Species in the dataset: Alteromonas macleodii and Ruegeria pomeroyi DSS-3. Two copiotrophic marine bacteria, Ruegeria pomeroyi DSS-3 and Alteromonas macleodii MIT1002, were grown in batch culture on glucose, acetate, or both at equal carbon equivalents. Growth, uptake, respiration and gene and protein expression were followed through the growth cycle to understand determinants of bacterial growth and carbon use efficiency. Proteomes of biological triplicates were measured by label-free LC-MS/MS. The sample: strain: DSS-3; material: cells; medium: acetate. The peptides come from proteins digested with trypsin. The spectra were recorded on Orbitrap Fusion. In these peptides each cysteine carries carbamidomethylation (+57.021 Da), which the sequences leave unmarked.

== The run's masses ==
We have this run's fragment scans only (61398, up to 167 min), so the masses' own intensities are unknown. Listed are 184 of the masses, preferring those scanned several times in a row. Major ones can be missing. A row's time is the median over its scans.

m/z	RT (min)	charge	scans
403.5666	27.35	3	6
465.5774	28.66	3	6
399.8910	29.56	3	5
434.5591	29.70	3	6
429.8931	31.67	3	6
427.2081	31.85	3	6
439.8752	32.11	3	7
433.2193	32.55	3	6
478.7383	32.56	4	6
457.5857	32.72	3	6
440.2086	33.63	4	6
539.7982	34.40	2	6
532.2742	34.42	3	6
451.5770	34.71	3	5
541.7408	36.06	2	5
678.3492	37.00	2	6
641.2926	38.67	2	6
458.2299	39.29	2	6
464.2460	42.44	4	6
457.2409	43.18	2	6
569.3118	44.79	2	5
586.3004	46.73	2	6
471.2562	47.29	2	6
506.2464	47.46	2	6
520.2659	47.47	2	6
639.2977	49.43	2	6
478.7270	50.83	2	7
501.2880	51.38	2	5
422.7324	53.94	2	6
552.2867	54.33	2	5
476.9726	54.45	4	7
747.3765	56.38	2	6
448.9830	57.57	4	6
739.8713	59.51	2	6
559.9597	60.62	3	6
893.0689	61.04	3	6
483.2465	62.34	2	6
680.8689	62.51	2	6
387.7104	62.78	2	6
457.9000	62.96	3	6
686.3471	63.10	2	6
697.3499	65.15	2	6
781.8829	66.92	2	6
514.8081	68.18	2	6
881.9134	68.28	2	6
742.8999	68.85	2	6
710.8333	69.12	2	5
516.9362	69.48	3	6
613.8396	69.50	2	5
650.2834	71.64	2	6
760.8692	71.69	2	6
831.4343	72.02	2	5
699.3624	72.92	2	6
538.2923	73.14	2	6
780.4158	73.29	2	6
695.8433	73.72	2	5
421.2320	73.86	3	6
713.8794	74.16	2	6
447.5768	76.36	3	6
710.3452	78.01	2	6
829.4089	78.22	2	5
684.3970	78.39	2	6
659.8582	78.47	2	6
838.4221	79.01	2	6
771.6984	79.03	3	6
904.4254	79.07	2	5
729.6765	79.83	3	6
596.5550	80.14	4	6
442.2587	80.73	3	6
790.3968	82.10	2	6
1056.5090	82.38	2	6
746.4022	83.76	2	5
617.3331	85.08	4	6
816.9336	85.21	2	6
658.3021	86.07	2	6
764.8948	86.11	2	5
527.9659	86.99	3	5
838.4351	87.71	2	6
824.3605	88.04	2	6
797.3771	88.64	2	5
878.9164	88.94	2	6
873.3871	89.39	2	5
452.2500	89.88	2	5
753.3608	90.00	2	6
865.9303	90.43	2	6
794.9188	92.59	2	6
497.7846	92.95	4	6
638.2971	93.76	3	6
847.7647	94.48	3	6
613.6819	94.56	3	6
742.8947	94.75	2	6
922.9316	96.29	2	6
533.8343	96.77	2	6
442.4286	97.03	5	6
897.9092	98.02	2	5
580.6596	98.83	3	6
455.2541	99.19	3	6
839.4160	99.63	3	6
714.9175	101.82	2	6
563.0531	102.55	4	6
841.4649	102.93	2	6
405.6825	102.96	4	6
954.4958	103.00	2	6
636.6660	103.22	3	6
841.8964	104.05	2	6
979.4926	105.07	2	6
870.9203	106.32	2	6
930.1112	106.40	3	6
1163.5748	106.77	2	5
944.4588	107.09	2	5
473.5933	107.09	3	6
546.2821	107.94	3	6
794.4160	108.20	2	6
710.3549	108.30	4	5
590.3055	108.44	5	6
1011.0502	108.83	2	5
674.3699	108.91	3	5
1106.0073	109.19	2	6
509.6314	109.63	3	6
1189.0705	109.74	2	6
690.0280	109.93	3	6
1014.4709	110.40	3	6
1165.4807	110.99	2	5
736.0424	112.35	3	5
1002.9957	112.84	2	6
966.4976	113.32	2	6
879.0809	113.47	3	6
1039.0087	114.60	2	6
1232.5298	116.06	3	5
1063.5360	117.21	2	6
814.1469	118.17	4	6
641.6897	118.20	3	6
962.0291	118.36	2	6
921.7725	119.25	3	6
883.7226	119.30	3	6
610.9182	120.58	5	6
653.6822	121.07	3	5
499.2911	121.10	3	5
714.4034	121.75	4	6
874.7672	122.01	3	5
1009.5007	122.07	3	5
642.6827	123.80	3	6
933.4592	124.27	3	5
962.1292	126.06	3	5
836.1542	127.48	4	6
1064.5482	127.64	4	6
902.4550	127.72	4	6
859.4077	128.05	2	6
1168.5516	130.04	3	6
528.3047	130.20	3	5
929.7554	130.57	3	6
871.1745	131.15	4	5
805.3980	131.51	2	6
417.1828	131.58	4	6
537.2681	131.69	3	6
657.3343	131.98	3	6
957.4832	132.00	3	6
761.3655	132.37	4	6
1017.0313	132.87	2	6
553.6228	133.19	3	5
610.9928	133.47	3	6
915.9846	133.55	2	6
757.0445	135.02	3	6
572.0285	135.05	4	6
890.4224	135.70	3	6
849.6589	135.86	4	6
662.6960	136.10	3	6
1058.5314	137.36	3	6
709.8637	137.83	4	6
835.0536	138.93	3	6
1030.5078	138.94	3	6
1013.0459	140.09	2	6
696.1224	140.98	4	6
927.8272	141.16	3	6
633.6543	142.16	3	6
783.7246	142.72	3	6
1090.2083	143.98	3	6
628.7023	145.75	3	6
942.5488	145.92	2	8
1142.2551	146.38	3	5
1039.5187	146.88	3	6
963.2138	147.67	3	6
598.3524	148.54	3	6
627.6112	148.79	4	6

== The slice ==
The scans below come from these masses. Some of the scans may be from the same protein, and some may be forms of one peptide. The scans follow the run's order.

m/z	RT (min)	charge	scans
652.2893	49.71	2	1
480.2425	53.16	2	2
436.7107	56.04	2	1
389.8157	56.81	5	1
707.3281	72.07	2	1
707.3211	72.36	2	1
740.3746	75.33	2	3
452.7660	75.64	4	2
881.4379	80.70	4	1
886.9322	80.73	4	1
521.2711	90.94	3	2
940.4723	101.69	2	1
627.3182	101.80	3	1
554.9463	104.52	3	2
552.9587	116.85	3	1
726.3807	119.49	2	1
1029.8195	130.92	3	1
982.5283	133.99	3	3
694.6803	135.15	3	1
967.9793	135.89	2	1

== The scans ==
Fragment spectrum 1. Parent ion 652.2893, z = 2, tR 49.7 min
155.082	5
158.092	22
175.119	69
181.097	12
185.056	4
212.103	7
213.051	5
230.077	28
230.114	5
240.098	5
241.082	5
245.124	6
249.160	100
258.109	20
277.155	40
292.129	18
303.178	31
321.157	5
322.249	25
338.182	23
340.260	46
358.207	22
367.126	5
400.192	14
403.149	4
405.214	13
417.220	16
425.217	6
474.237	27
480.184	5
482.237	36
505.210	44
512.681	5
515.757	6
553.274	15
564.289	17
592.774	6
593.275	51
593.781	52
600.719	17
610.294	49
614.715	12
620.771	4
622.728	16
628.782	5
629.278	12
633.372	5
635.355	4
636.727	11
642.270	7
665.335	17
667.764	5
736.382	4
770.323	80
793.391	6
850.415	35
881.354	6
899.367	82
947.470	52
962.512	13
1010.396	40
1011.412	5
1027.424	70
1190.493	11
Fragment assignments:
175.119,y1
338.182,y2
425.217,y3
482.237,y4
553.274,y5
610.294,y6
770.323,y7
899.367,y8
1027.424,y9
1190.493,y10
277.155,b2
405.214,b3
158.092,y1-NH3
321.157,y2-NH3
881.354,y8-H2O
1010.396,y9-NH3
505.210,y9-H2O++
249.160,a2
230.114,int QE-CO
240.098,int QE-H2O
258.109,int QE
292.129,int YQ
Sequences that fit:
- LYQECGAGSYR 0.99
From: Glutamine--fructose-6-phosphate aminotransferase [isomerizing] (glmS, Q5LL87)

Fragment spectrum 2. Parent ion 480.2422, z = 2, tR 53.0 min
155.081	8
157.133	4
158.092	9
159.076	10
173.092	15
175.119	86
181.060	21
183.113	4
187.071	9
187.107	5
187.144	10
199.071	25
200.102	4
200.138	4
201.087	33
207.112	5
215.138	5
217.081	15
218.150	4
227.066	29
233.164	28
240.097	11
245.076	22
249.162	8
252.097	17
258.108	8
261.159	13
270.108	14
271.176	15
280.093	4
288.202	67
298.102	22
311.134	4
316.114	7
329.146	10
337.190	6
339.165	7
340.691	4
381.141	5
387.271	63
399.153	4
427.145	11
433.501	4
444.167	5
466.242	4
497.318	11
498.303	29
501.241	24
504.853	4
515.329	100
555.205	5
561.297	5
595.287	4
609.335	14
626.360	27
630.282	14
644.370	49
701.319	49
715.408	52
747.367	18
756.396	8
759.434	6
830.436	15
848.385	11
Fragment assignments:
175.119,y1
288.202,y2
387.271,y3
515.329,y4
644.370,y5
715.408,y6
830.436,y7
245.076,b2
316.114,b3
158.092,y1-NH3
271.176,y2-NH3
497.318,y4-H2O
498.303,y4-NH3
626.360,y5-H2O
227.066,b2-H2O
298.102,b3-H2O
427.145,b4-H2O
555.205,b5-H2O
217.081,a2
159.076,int DA-CO
173.092,int AE-CO
187.071,int DA
201.087,int AE
240.097,int EQ-H2O
258.108,int EQ
311.134,int AEQ-H2O
329.146,int AEQ
Sequences that fit:
- EDAEQVLR 0.99
From: Peptidoglycan binding domain protein (SPO1354, Q5LTQ9)

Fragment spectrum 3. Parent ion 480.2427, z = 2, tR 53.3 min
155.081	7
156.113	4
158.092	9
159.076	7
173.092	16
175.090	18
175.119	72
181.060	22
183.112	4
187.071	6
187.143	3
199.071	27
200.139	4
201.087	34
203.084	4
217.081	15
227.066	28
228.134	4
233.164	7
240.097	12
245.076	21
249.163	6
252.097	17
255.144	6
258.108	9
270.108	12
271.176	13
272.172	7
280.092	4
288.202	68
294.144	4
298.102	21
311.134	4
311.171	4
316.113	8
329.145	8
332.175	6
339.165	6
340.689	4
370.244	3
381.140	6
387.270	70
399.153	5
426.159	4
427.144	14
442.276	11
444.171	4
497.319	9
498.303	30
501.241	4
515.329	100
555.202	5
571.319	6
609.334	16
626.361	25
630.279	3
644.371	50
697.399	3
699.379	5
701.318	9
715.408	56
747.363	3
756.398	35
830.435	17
The same precursor as scan 2 and at about the same time. The peaks in common include that scan's b3, y1, y2, y3, y4, y5, y6 and y7.
Fragment assignments:
175.119,y1
288.202,y2
387.270,y3
515.329,y4
644.371,y5
715.408,y6
830.435,y7
245.076,b2
316.113,b3
158.092,y1-NH3
271.176,y2-NH3
370.244,y3-NH3
497.319,y4-H2O
498.303,y4-NH3
626.361,y5-H2O
697.399,y6-H2O
227.066,b2-H2O
298.102,b3-H2O
427.144,b4-H2O
555.202,b5-H2O
217.081,a2
159.076,int DA-CO
173.092,int AE-CO
187.071,int DA
200.139,int QV-CO
201.087,int AE
228.134,int QV
240.097,int EQ-H2O
258.108,int EQ
311.134,int AEQ-H2O
329.145,int AEQ
444.171,int DAEQ
Sequences that fit:
- EDAEQVLR 0.99
From: Peptidoglycan binding domain protein (SPO1354, Q5LTQ9)

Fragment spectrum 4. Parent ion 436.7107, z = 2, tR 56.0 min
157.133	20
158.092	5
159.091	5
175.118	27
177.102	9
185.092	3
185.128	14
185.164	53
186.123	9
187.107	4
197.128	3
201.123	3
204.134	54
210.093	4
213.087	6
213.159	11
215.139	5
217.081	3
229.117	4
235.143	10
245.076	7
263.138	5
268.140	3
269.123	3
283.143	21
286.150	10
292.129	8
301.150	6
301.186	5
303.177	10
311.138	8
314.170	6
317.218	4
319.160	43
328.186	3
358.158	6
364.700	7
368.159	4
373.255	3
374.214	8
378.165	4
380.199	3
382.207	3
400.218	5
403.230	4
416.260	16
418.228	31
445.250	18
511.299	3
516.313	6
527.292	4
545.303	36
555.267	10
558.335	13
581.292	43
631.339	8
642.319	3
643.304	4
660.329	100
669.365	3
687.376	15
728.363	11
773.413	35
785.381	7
Fragment assignments:
204.134,y2
319.160,y3
418.228,y4
581.292,y5
728.363,y6
785.381,y7
292.129,b3
186.123,y2-H2O
187.107,y2-NH3
301.150,y3-H2O
400.218,y4-H2O
368.159,int GFY
378.165,int YVD
Sequences that fit:
- SGFYVDGK 0.99
From: Peptidoglycan binding domain protein (SPO1354, Q5LTQ9)
Probable co-eluting peptide: VLDELQR, charge 2, m/z 436.74; its peaks: y1 175.118, b2 213.159, y2 303.177, b3 328.186, y3 416.260, y4 545.303, y5 660.329, y6 773.413

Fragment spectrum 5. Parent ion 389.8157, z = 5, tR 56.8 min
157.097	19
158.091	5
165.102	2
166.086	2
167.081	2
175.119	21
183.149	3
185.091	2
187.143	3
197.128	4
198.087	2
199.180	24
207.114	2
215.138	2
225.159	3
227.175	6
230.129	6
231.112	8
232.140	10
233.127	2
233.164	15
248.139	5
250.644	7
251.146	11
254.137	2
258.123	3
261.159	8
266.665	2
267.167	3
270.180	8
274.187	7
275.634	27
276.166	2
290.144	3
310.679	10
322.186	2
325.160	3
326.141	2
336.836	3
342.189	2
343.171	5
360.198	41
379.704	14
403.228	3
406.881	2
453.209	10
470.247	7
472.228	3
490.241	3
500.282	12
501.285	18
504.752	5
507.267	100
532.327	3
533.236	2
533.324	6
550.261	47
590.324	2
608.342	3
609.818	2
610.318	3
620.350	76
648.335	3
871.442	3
Fragment assignments:
175.119,y1
276.166,y2
207.114,y3++
470.247,y4
871.442,y9
504.752,y10++
336.836,y10+++
609.818,y12++
406.881,y12+++
158.091,y1-NH3
261.159,b5-H2O++
608.342,b6-H2O
403.228,b8-NH3++
215.138,a2
610.318,y12++ M+1
Sequences that fit:
- ELAKPSVPLHGSSGIGHTR via the M+2 peak 0.75
From: Glutamine--fructose-6-phosphate aminotransferase [isomerizing] (glmS, Q5LL87), if the peptide is right

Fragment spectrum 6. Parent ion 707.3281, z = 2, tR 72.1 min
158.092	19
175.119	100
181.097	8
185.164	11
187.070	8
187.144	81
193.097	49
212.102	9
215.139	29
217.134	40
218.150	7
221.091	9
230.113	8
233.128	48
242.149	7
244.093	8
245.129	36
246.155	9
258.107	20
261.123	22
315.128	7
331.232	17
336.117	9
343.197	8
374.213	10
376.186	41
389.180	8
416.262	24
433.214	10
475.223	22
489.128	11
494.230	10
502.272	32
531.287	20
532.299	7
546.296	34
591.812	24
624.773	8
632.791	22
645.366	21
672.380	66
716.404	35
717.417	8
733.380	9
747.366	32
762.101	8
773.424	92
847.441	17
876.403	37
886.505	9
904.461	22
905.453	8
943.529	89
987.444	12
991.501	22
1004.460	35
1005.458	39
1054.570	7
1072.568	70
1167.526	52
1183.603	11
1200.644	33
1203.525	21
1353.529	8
Fragment assignments:
175.119,y1
433.214,y4
546.296,y5
645.366,y6
716.404,y7
847.441,y8
904.461,y9
991.501,y10
221.091,b2
336.117,b3
158.092,y1-NH3
193.097,a2
Sequences that fit:
- GYDSSGMAVLSNGR 0.90
From: Glutamine--fructose-6-phosphate aminotransferase [isomerizing] (glmS, Q5LL87)
Probable co-eluting peptide: TLQEGLTGIQQAR, charge 2, m/z 707.88; its peaks: b2 215.139, y2 246.155, b3 343.197, y3 374.213, y4 502.272, y6 672.380, y7 773.424, y8 886.505, y9 943.529, y10 1072.568

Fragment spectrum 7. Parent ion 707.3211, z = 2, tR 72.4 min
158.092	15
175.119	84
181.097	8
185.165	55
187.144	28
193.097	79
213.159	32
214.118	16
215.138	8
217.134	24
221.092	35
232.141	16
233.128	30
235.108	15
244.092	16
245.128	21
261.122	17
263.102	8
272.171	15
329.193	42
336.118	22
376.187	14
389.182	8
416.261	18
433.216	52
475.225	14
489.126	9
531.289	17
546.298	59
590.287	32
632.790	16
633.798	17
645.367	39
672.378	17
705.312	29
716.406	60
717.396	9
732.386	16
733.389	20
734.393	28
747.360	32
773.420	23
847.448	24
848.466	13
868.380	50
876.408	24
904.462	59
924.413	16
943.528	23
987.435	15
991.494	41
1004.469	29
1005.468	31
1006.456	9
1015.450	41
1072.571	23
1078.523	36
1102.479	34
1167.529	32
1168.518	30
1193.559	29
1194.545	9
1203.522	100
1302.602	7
The same precursor as scan 6 and at about the same time. Shared peaks include that scan's y1, y4, y5, y6, y7, y8, y9 and y10.
Fragment assignments:
175.119,y1
232.141,y2
433.216,y4
546.298,y5
645.367,y6
716.406,y7
847.448,y8
904.462,y9
991.494,y10
1078.523,y11
1193.559,y12
221.092,b2
336.118,b3
158.092,y1-NH3
193.097,a2
Sequences that fit:
- GYDSSGMAVLSNGR 0.99
From: Glutamine--fructose-6-phosphate aminotransferase [isomerizing] (glmS, Q5LL87)

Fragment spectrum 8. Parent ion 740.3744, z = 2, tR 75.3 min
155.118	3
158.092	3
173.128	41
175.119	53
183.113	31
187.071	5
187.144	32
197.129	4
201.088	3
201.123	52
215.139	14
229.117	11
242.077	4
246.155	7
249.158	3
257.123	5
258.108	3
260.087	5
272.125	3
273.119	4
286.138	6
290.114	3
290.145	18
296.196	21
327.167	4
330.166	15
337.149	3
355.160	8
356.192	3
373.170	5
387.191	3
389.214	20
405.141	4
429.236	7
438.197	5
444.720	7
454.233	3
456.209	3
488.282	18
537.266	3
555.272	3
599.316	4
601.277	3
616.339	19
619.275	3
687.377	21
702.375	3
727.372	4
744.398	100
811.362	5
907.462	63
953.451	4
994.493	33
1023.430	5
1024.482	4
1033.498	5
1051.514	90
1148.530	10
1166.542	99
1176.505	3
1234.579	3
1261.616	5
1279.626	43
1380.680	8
Fragment assignments:
175.119,y1
290.145,y2
389.214,y3
488.282,y4
616.339,y5
687.377,y6
744.398,y7
907.462,y8
454.233,y8++
994.493,y9
1051.514,y10
1166.542,y11
1279.626,y12
1380.680,y13
201.123,b2
429.236,b4
158.092,y1-NH3
273.119,y2-NH3
599.316,y5-NH3
727.372,y7-NH3
1033.498,y10-H2O
1148.530,y11-H2O
1261.616,y12-H2O
183.113,b2-H2O
296.196,b3-H2O
555.272,b6-H2O
173.128,a2
187.144,int TL-CO
197.129,int TL-H2O
215.139,int TL
229.117,int LD
242.077,int DGS-H2O
257.123,int GAQ
260.087,int DGS
286.138,int LDG
330.166,int TLD
356.192,int GAQV
373.170,int LDGS
Sequences that fit:
- VTLDGSYGAQVVDR 0.99
From: Peptidoglycan binding domain protein (SPO1354, Q5LTQ9)

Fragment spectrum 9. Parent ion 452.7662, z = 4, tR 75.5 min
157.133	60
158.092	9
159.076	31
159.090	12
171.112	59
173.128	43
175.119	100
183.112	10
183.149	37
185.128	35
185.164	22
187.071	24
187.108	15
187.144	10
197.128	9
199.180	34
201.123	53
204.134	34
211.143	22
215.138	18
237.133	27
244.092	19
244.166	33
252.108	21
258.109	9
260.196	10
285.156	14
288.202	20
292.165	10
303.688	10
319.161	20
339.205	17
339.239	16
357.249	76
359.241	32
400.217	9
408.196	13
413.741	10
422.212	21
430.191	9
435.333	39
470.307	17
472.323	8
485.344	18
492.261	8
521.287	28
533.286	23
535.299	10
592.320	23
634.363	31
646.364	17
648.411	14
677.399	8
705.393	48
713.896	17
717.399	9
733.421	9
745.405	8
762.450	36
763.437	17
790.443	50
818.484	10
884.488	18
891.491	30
Fragment assignments:
260.196,y2
357.249,y3
485.344,y4
648.411,y5
762.450,y6
891.491,y7
171.112,b2
634.363,b6
339.239,y3-H2O
717.399,b13-H2O++
Sequences that fit:
- VAIVHNGIIENYKPIK 0.99
From: Glutamine--fructose-6-phosphate aminotransferase [isomerizing] (glmS, Q5LL87)

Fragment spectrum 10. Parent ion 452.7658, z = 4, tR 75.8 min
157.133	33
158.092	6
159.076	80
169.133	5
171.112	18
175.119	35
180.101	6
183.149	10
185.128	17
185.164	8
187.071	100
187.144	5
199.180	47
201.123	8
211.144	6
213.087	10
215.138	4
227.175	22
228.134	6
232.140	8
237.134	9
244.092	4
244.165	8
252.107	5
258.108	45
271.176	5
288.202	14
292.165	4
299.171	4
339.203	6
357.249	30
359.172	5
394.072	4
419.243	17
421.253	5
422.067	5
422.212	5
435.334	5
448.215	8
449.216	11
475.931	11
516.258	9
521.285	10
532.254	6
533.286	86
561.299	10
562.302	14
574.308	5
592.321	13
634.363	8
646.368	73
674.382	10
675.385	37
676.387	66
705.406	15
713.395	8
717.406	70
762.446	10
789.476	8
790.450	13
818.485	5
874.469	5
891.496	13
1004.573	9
Same precursor as scan 9 and at about the same time. The peaks in common include that scan's b2, b6, y3, y6 and y7.
Fragment assignments:
357.249,y3
762.446,y6
891.496,y7
1004.573,y8
713.395,y12++
475.931,y12+++
171.112,b2
634.363,b6
874.469,y7-NH3
Sequences that fit:
- VAIVHNGIIENYKPIK 0.90
From: Glutamine--fructose-6-phosphate aminotransferase [isomerizing] (glmS, Q5LL87)
Probable co-eluting peptide: DAALNMLR, charge 2, m/z 452.24; its peaks: y1 175.119, b2 187.071, b3 258.108, y2 288.202, y3 419.243, y4 533.286, y5 646.368, y6 717.406

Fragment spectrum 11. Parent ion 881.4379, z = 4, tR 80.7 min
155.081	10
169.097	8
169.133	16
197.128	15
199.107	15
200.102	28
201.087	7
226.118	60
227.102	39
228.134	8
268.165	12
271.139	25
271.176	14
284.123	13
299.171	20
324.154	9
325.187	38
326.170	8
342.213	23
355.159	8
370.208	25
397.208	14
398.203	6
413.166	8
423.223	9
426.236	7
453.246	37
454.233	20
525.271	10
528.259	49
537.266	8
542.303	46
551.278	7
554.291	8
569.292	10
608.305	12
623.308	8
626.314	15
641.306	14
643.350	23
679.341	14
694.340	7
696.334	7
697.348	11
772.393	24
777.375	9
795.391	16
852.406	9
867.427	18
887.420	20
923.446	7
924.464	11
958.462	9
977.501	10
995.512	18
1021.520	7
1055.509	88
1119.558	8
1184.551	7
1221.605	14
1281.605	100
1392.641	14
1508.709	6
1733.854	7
Fragment assignments:
542.303,y5
643.350,y6
772.393,y7
887.420,y8
958.462,y9
1055.509,y10
528.259,y10++
1184.551,y11
1281.605,y12
641.306,y12++
1733.854,y16
867.427,y16++
200.102,b3
299.171,b4
370.208,b5
995.512,b11
1221.605,b13
1392.641,y13-NH3
696.334,y13-H2O++
977.501,b11-H2O
271.176,a4
342.213,a5
169.097,int AP
169.133,int PV-CO
197.128,int PV
199.107,int TP
201.087,int AE
226.118,int PQ
227.102,int PE
228.134,int QV
268.165,int VAP
271.139,int AQA
284.123,int PAD
324.154,int PEP
325.187,int PQV
326.170,int PVE
355.159,int QPE
397.208,int APVE
398.203,int QTAP
413.166,int EPAD
423.223,int PEPV
426.236,int TPQV
453.246,int PQVQ
569.292,int PVAEAT
626.314,int PVEQTA
679.341,int PQVQPE
Sequences that fit:
- GAAVAPVEQTAPEPVAEATPQVQPEPADETPAQAR 0.90
From: Peptidoglycan binding domain protein (SPO1354, Q5LTQ9)

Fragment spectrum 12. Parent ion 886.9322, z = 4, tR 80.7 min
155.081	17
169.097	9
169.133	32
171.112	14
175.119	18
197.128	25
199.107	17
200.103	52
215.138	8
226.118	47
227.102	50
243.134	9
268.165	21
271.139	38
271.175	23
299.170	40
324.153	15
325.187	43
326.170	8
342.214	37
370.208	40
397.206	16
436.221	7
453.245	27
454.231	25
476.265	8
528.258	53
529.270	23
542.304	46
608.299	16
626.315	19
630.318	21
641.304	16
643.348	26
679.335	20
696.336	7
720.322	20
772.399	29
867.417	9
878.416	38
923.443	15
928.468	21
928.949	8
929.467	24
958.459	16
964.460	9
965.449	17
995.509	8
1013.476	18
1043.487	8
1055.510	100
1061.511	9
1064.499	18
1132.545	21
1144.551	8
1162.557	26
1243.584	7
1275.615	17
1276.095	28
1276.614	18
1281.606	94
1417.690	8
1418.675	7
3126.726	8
Fragment assignments: nothing assigned
Sequences that fit: not identified

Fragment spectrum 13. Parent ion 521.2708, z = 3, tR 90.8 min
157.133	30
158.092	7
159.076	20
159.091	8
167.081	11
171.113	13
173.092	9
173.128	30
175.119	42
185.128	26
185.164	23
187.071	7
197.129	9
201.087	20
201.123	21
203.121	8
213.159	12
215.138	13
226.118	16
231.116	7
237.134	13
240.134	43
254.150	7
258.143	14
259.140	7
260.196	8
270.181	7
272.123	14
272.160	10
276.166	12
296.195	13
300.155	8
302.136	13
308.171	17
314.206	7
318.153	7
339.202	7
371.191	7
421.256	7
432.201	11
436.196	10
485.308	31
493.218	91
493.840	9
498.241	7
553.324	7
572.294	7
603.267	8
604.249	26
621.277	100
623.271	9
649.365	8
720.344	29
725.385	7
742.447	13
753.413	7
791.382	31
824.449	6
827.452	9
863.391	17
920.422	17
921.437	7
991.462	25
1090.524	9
Fragment assignments:
175.119,y1
276.166,y2
436.196,y3
493.218,y4
621.277,y5
720.344,y6
791.382,y7
920.422,y8
991.462,y9
1090.524,y10
159.076,b2
258.143,b3
158.092,y1-NH3
259.140,y2-NH3
603.267,y5-H2O
604.249,y5-NH3
302.136,y5-H2O++
240.134,b3-H2O
753.413,b8-H2O
824.449,b9-H2O
171.113,int VA
173.092,int AE-CO
173.128,int TV-CO
185.164,int VL-CO
197.129,int LT-H2O
201.087,int AE
201.123,int TV
213.159,int VL
215.138,int LT
254.150,int TVA-H2O
272.123,int AEA
272.160,int TVA
296.195,int TVL-H2O
300.155,int VAE
314.206,int TVL
371.191,int VAEA
Sequences that fit:
- GTVLTVAEAVQGCTR 0.99
From: Peptidoglycan binding domain protein (SPO1354, Q5LTQ9)

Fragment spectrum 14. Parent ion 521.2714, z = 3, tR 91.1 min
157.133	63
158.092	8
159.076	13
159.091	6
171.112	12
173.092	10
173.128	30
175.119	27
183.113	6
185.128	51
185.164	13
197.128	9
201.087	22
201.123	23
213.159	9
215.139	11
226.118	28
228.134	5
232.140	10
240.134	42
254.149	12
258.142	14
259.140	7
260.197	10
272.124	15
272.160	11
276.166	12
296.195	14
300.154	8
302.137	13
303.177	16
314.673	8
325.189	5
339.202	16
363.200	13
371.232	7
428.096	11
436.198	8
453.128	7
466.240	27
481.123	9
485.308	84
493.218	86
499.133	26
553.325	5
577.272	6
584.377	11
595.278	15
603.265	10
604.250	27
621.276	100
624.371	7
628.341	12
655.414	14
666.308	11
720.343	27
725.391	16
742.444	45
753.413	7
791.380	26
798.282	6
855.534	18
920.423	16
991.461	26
The same precursor as scan 13 and at about the same time. Shared peaks include that scan's y2, y3, y4, y5, y6, y7, y8 and y9.
Fragment assignments:
175.119,y1
276.166,y2
436.198,y3
493.218,y4
621.276,y5
720.343,y6
791.380,y7
920.423,y8
991.461,y9
159.076,b2
258.142,b3
371.232,b4
158.092,y1-NH3
259.140,y2-NH3
603.265,y5-H2O
604.250,y5-NH3
302.137,y5-H2O++
240.134,b3-H2O
624.371,b7-H2O
753.413,b8-H2O
254.149,int TVA-H2O
272.124,int AEA
272.160,int TVA
300.154,int VAE
Sequences that fit:
- GTVLTVAEAVQGCTR 0.99
From: Peptidoglycan binding domain protein (SPO1354, Q5LTQ9)
Probable co-eluting peptide: ALLSAVPQLK, charge 2, m/z 520.33; its peaks: b2 185.128, y2 260.197, y4 485.308, y5 584.377, y6 655.414, y7 742.444, y8 855.534

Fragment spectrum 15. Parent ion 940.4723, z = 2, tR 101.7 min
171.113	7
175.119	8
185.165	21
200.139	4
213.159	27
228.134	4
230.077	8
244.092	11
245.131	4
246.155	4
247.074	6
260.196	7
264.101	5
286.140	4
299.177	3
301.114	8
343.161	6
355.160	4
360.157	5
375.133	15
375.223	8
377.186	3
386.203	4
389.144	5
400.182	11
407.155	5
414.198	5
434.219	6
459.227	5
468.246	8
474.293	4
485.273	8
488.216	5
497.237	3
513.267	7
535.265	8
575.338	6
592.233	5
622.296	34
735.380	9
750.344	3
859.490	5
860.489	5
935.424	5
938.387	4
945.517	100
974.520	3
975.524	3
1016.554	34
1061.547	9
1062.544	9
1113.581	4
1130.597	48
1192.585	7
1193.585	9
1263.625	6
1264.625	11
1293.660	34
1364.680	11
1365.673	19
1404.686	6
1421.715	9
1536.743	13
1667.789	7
Fragment assignments:
175.119,y1
246.155,y2
434.219,y4
535.265,y5
622.296,y6
735.380,y7
945.517,y9
1016.554,y10
1130.597,y11
1293.660,y12
1421.715,y13
1536.743,y14
1667.789,y15
213.159,b2
459.227,b4
750.344,b6
935.424,b8
1404.686,y13-NH3
185.165,a2
244.092,int DQ
245.131,int LM
247.074,int MD
360.157,int LMD
375.133,int MDQ
407.155,int DQY
488.216,int LMDQ
Sequences that fit:
- VLMDQYNAPLISTGMAR 0.99
From: Peptidoglycan binding domain protein (SPO1354, Q5LTQ9)
Probable co-eluting peptide: VADNITAMSDGNLTVDLK, charge 2, m/z 938.97; its peaks: b2 171.113, y2 260.196, b3 286.140, y3 375.223, b4 400.182, y4 474.293, b5 513.267, y5 575.338, y8 859.490, y10 1061.547, y11 1192.585, y12 1263.625

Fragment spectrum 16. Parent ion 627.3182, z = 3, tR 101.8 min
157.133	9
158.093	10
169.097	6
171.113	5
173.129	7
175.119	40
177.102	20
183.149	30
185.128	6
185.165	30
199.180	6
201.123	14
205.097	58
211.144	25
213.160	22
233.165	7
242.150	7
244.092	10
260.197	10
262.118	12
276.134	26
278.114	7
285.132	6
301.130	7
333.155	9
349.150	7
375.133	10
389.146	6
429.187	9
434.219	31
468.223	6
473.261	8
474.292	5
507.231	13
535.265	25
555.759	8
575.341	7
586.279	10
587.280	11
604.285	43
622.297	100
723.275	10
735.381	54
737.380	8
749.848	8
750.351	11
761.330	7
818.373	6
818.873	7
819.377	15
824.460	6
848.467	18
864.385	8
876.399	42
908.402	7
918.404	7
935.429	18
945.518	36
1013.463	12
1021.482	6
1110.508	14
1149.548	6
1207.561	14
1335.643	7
The same neutral mass as scan 15, in a different charge state and at about the same time. Recurring here: that scan's b6, b8, y1, y4, y5, y6, y7 and y9.
Fragment assignments:
175.119,y1
434.219,y4
535.265,y5
622.297,y6
735.381,y7
848.467,y8
945.518,y9
473.261,y9++
213.160,b2
587.280,b5
750.351,b6
864.385,b7
935.429,b8
158.093,y1-NH3
604.285,y6-H2O
918.404,b8-NH3
185.165,a2
169.097,int AP
173.129,int IS-CO
183.149,int PL-CO
201.123,int IS
211.144,int PL
244.092,int DQ
278.114,int YN
349.150,int YNA
375.133,int MDQ
Sequences that fit:
- VLMDQYNAPLISTGMAR 0.99
From: Peptidoglycan binding domain protein (SPO1354, Q5LTQ9)
Probable co-eluting peptide: FGALFNAFHYGAPPHGGCAAGIDR, charge 4, m/z 626.55; its peaks: b2 205.097, b3 276.134, y8 819.377, y9 876.399, y10 1013.463, y11 1110.508, y12 1207.561

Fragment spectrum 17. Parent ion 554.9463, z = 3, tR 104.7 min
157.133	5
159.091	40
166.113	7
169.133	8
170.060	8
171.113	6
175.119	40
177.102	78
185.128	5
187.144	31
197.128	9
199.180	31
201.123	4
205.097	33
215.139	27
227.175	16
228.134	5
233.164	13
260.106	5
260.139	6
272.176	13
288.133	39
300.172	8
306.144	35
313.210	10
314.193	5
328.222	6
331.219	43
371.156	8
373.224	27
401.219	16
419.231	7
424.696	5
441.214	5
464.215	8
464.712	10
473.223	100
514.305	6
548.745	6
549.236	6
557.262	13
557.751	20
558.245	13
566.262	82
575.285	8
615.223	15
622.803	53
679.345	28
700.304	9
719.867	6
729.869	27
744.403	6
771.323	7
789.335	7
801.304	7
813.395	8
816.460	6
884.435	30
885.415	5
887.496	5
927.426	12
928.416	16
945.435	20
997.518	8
Fragment assignments:
175.119,y1
331.219,y2
166.113,y2++
575.285,y4
424.696,y7++
945.435,y8
473.223,y8++
566.262,y9++
622.803,y10++
679.345,y11++
729.869,y12++
205.097,b2
306.144,b3
419.231,b4
313.210,y2-H2O
314.193,y2-NH3
927.426,y8-H2O
928.416,y8-NH3
464.215,y8-H2O++
464.712,y8-NH3++
557.751,y9-NH3++
288.133,b3-H2O
401.219,b4-H2O
514.305,b5-H2O
177.102,a2
187.144,int TL-CO
197.128,int TL-H2O
199.180,int LI-CO
215.139,int TL
227.175,int LI
272.176,int IW-CO
300.172,int IW
328.222,int TLI
371.156,int PTGD
615.223,int PTGDED
159.091,immonium W
Sequences that fit:
- GFTLIWPTGDEDRR 0.99
From: Peptidoglycan binding domain protein (SPO1354, Q5LTQ9)

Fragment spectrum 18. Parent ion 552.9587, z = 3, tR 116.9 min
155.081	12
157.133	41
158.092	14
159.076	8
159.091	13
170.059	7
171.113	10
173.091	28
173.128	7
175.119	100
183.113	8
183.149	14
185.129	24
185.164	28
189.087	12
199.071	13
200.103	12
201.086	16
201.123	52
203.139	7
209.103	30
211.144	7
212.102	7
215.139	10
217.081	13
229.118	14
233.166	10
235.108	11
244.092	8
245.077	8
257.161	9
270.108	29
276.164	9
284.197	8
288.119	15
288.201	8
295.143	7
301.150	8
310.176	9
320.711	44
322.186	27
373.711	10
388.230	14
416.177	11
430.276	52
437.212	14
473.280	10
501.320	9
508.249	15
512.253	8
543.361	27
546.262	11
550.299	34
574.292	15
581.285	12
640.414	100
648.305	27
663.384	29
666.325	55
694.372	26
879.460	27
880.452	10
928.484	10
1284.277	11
Fragment assignments:
175.119,y1
430.276,y4
543.361,y5
640.414,y6
320.711,y6++
217.081,b2
288.119,b3
416.177,b5
158.092,y1-NH3
257.161,y2-NH3
199.071,b2-H2O
270.108,b3-H2O
189.087,a2
200.103,int AAG
301.150,int TAAG
Sequences that fit:
- DTAAGIEMDLPLGVVR 0.90
From: Peptidoglycan binding domain protein (SPO1354, Q5LTQ9)
Probable co-eluting peptide: AHILDLTDLGTAFDR, charge 3, m/z 553.29; its peaks: b2 209.103, b3 322.186, y3 437.212, y4 508.249, b5 550.299, b6 663.384, y6 666.325, b8 879.460

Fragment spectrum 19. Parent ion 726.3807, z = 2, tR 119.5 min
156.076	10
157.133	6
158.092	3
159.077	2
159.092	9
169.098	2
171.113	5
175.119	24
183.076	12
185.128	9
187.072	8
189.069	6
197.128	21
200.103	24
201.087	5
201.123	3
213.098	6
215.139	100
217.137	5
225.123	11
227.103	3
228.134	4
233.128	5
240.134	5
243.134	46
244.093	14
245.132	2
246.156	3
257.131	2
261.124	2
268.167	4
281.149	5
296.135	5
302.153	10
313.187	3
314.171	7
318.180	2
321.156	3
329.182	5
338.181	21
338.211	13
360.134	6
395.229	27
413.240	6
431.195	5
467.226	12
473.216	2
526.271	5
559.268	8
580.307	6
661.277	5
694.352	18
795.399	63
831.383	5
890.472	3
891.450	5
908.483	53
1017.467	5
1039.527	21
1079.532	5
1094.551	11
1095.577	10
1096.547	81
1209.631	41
Fragment assignments:
175.119,y1
338.181,y2
467.226,y3
580.307,y4
694.352,y5
795.399,y6
908.483,y7
1039.527,y8
1096.547,y9
1209.631,y10
243.134,b2
413.240,b4
158.092,y1-NH3
321.156,y2-NH3
890.472,y7-H2O
891.450,y7-NH3
225.123,b2-H2O
338.211,b3-H2O
395.229,b4-H2O
526.271,b5-H2O
215.139,a2
171.113,int LG
189.069,int GM
217.137,int ML-CO
228.134,int NL
245.132,int ML
302.153,int LGM
329.182,int LTN
Sequences that fit:
- EILGMLTNLEYR 0.99
From: Glutamine--fructose-6-phosphate aminotransferase [isomerizing] (glmS, Q5LL87)

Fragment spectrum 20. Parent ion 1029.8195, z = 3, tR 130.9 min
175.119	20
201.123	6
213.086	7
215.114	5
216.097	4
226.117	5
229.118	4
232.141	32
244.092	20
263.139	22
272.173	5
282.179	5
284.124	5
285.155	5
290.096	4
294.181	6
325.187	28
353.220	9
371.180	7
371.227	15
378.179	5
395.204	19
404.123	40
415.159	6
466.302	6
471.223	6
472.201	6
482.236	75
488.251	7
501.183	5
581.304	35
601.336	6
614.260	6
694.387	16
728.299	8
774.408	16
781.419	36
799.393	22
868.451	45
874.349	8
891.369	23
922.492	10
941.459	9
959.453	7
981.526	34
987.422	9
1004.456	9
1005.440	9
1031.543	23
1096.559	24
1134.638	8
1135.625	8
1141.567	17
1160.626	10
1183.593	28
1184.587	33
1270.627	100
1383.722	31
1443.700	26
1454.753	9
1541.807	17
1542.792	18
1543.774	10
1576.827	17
Fragment assignments:
175.119,y1
232.141,y2
395.204,y3
482.236,y4
581.304,y5
694.387,y6
781.419,y7
868.451,y8
981.526,y9
1096.559,y10
1183.593,y11
1270.627,y12
1383.722,y13
1454.753,y14
244.092,b2
404.123,b3
501.183,b4
614.260,b5
728.299,b6
891.369,b7
1004.456,b8
215.114,y2-NH3
378.179,y3-NH3
874.349,b7-NH3
987.422,b8-NH3
216.097,a2
201.123,int IS
229.118,int DL
290.096,int SSD
325.187,int PLN
415.159,int QNDG
471.223,int IQND
488.251,int PLNY
601.336,int PLNYI
1184.587,y11 M+1
Sequences that fit:
- NECPLNYIQNDGQSAISSDLSSLVSYGR 0.99
From: Glutamine--fructose-6-phosphate aminotransferase [isomerizing] (glmS, Q5LL87)

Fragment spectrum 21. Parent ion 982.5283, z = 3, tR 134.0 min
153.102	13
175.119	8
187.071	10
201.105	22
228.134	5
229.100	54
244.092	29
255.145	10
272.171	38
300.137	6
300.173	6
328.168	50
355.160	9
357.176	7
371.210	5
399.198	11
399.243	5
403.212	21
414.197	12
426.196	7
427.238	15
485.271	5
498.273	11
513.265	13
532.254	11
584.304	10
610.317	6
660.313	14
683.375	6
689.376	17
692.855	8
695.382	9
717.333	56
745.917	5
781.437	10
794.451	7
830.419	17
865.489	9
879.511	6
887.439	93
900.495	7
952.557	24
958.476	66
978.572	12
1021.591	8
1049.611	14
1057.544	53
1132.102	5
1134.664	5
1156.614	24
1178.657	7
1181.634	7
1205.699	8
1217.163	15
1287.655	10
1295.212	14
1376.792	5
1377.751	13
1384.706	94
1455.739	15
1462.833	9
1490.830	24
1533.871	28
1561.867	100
Fragment assignments:
175.119,y1
272.171,y2
403.212,y3
532.254,y4
660.313,y5
717.333,y6
830.419,y7
887.439,y8
958.476,y9
1057.544,y10
1156.614,y11
1287.655,y12
1384.706,y13
692.855,y13++
1455.739,y14
1132.102,y21++
1181.634,y22++
1217.163,y23++
1295.212,y25++
187.071,b2
244.092,b3
357.176,b4
414.197,b5
513.265,b6
584.304,b7
683.375,b8
952.557,b10
1049.611,b11
1178.657,b12
1377.751,b14
689.376,b14++
1490.830,b15
745.917,b15++
1561.867,b16
781.437,b16++
255.145,y2-NH3
485.271,a6
1462.833,a15
1533.871,a16
201.105,int PM-CO
228.134,int GLG
229.100,int PM
300.137,int APM
328.168,int PMV
355.160,int PEQ
426.196,int PEQA
427.238,int PMVV
498.273,int PMVVA
610.317,int PEQALA
Sequences that fit:
- DAGLGVAVLRPEQALAPMVVAGLGQEMPR 0.99
From: Peptidoglycan binding domain protein (SPO1354, Q5LTQ9)

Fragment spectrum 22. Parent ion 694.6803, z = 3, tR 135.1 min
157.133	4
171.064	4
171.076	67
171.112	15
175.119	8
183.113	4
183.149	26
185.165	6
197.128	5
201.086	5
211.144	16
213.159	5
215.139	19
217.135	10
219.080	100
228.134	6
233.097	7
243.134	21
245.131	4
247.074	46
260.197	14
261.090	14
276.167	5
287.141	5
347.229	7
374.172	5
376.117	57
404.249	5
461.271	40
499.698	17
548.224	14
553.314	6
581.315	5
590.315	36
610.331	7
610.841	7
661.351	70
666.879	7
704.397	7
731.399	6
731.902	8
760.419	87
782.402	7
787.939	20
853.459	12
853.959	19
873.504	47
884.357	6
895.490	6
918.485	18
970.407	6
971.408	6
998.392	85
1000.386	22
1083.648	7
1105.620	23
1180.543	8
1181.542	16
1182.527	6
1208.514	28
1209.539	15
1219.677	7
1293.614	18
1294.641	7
Fragment assignments: nothing assigned
Sequences that fit: no peptide assigned

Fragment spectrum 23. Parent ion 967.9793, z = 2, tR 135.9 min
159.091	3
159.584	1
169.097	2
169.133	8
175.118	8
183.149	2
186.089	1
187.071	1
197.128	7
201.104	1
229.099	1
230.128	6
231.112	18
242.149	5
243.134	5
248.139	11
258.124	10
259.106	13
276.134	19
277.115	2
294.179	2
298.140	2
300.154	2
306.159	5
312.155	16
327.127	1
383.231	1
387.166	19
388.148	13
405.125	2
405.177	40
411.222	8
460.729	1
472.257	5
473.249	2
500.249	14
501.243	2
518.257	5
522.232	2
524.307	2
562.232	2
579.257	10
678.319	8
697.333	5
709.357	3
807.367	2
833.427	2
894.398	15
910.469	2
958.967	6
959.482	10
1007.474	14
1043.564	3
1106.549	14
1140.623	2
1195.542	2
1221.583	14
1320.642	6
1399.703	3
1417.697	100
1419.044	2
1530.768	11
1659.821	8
Fragment assignments:
175.118,y1
306.159,y2
522.232,y4
579.257,y5
678.319,y6
807.367,y7
894.398,y8
1007.474,y9
1106.549,y10
1221.583,y11
1320.642,y12
1417.697,y13
709.357,y13++
1530.768,y14
1659.821,y15
276.134,b2
405.177,b3
518.257,b4
562.232,y5-NH3
1399.703,y13-H2O
258.124,b2-H2O
259.106,b2-NH3
387.166,b3-H2O
388.148,b3-NH3
500.249,b4-H2O
910.469,b8-H2O
248.139,a2
958.967,precursor-H2O++
169.133,int PV-CO
197.128,int PV
243.134,int EL
312.155,int PVD
411.222,int PVDV
524.307,int PVDVI
Sequences that fit:
- QFELPVDVISEVGSEMR 0.99
From: Glutamine--fructose-6-phosphate aminotransferase [isomerizing] (glmS, Q5LL87)

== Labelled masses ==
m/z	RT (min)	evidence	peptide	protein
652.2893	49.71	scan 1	LYQECGAGSYR	glmS
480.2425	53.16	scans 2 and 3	EDAEQVLR	Peptidoglycan binding domain protein (Q5LTQ9)
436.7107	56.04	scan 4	SGFYVDGK	Peptidoglycan binding domain protein (Q5LTQ9)
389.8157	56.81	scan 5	ELAKPSVPLHGSSGIGHTR via the M+2 peak (uncertain)	glmS, if the peptide is right
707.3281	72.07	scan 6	GYDSSGMAVLSNGR	glmS
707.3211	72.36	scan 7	GYDSSGMAVLSNGR	glmS
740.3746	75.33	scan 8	VTLDGSYGAQVVDR	Peptidoglycan binding domain protein (Q5LTQ9)
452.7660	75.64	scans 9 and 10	VAIVHNGIIENYKPIK	glmS
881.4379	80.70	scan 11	GAAVAPVEQTAPEPVAEATPQVQPEPADETPAQAR	Peptidoglycan binding domain protein (Q5LTQ9)
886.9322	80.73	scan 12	unlabelled	-
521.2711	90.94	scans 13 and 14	GTVLTVAEAVQGCTR	Peptidoglycan binding domain protein (Q5LTQ9)
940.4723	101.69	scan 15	VLMDQYNAPLISTGMAR	Peptidoglycan binding domain protein (Q5LTQ9)
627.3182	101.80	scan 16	VLMDQYNAPLISTGMAR	Peptidoglycan binding domain protein (Q5LTQ9)
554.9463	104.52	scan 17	GFTLIWPTGDEDRR	Peptidoglycan binding domain protein (Q5LTQ9)
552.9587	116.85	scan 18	DTAAGIEMDLPLGVVR	Peptidoglycan binding domain protein (Q5LTQ9)
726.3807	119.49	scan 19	EILGMLTNLEYR	glmS
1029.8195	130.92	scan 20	NECPLNYIQNDGQSAISSDLSSLVSYGR	glmS
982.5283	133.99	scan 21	DAGLGVAVLRPEQALAPMVVAGLGQEMPR	Peptidoglycan binding domain protein (Q5LTQ9)
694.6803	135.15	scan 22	unlabelled	-
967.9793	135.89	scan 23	QFELPVDVISEVGSEMR	glmS

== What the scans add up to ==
- Scans 1, 6, 7, 9, 10, 19, 20 and 23: 6 peptides of Glutamine--fructose-6-phosphate aminotransferase [isomerizing] (glmS, Q5LL87). These scans cover residues 16-41, 97-112, 138-148, 180-207 and 316-332 of its 607 residues. Scan 5 may belong here too.
- Scans 2, 3, 4, 8, 11, 13, 14, 15, 16, 17, 18 and 21: 9 peptides of Peptidoglycan binding domain protein (SPO1354, Q5LTQ9). These scans cover residues 132-139, 174-208, 270-286, 289-304, 387-400 and 446-511 of its 639 residues.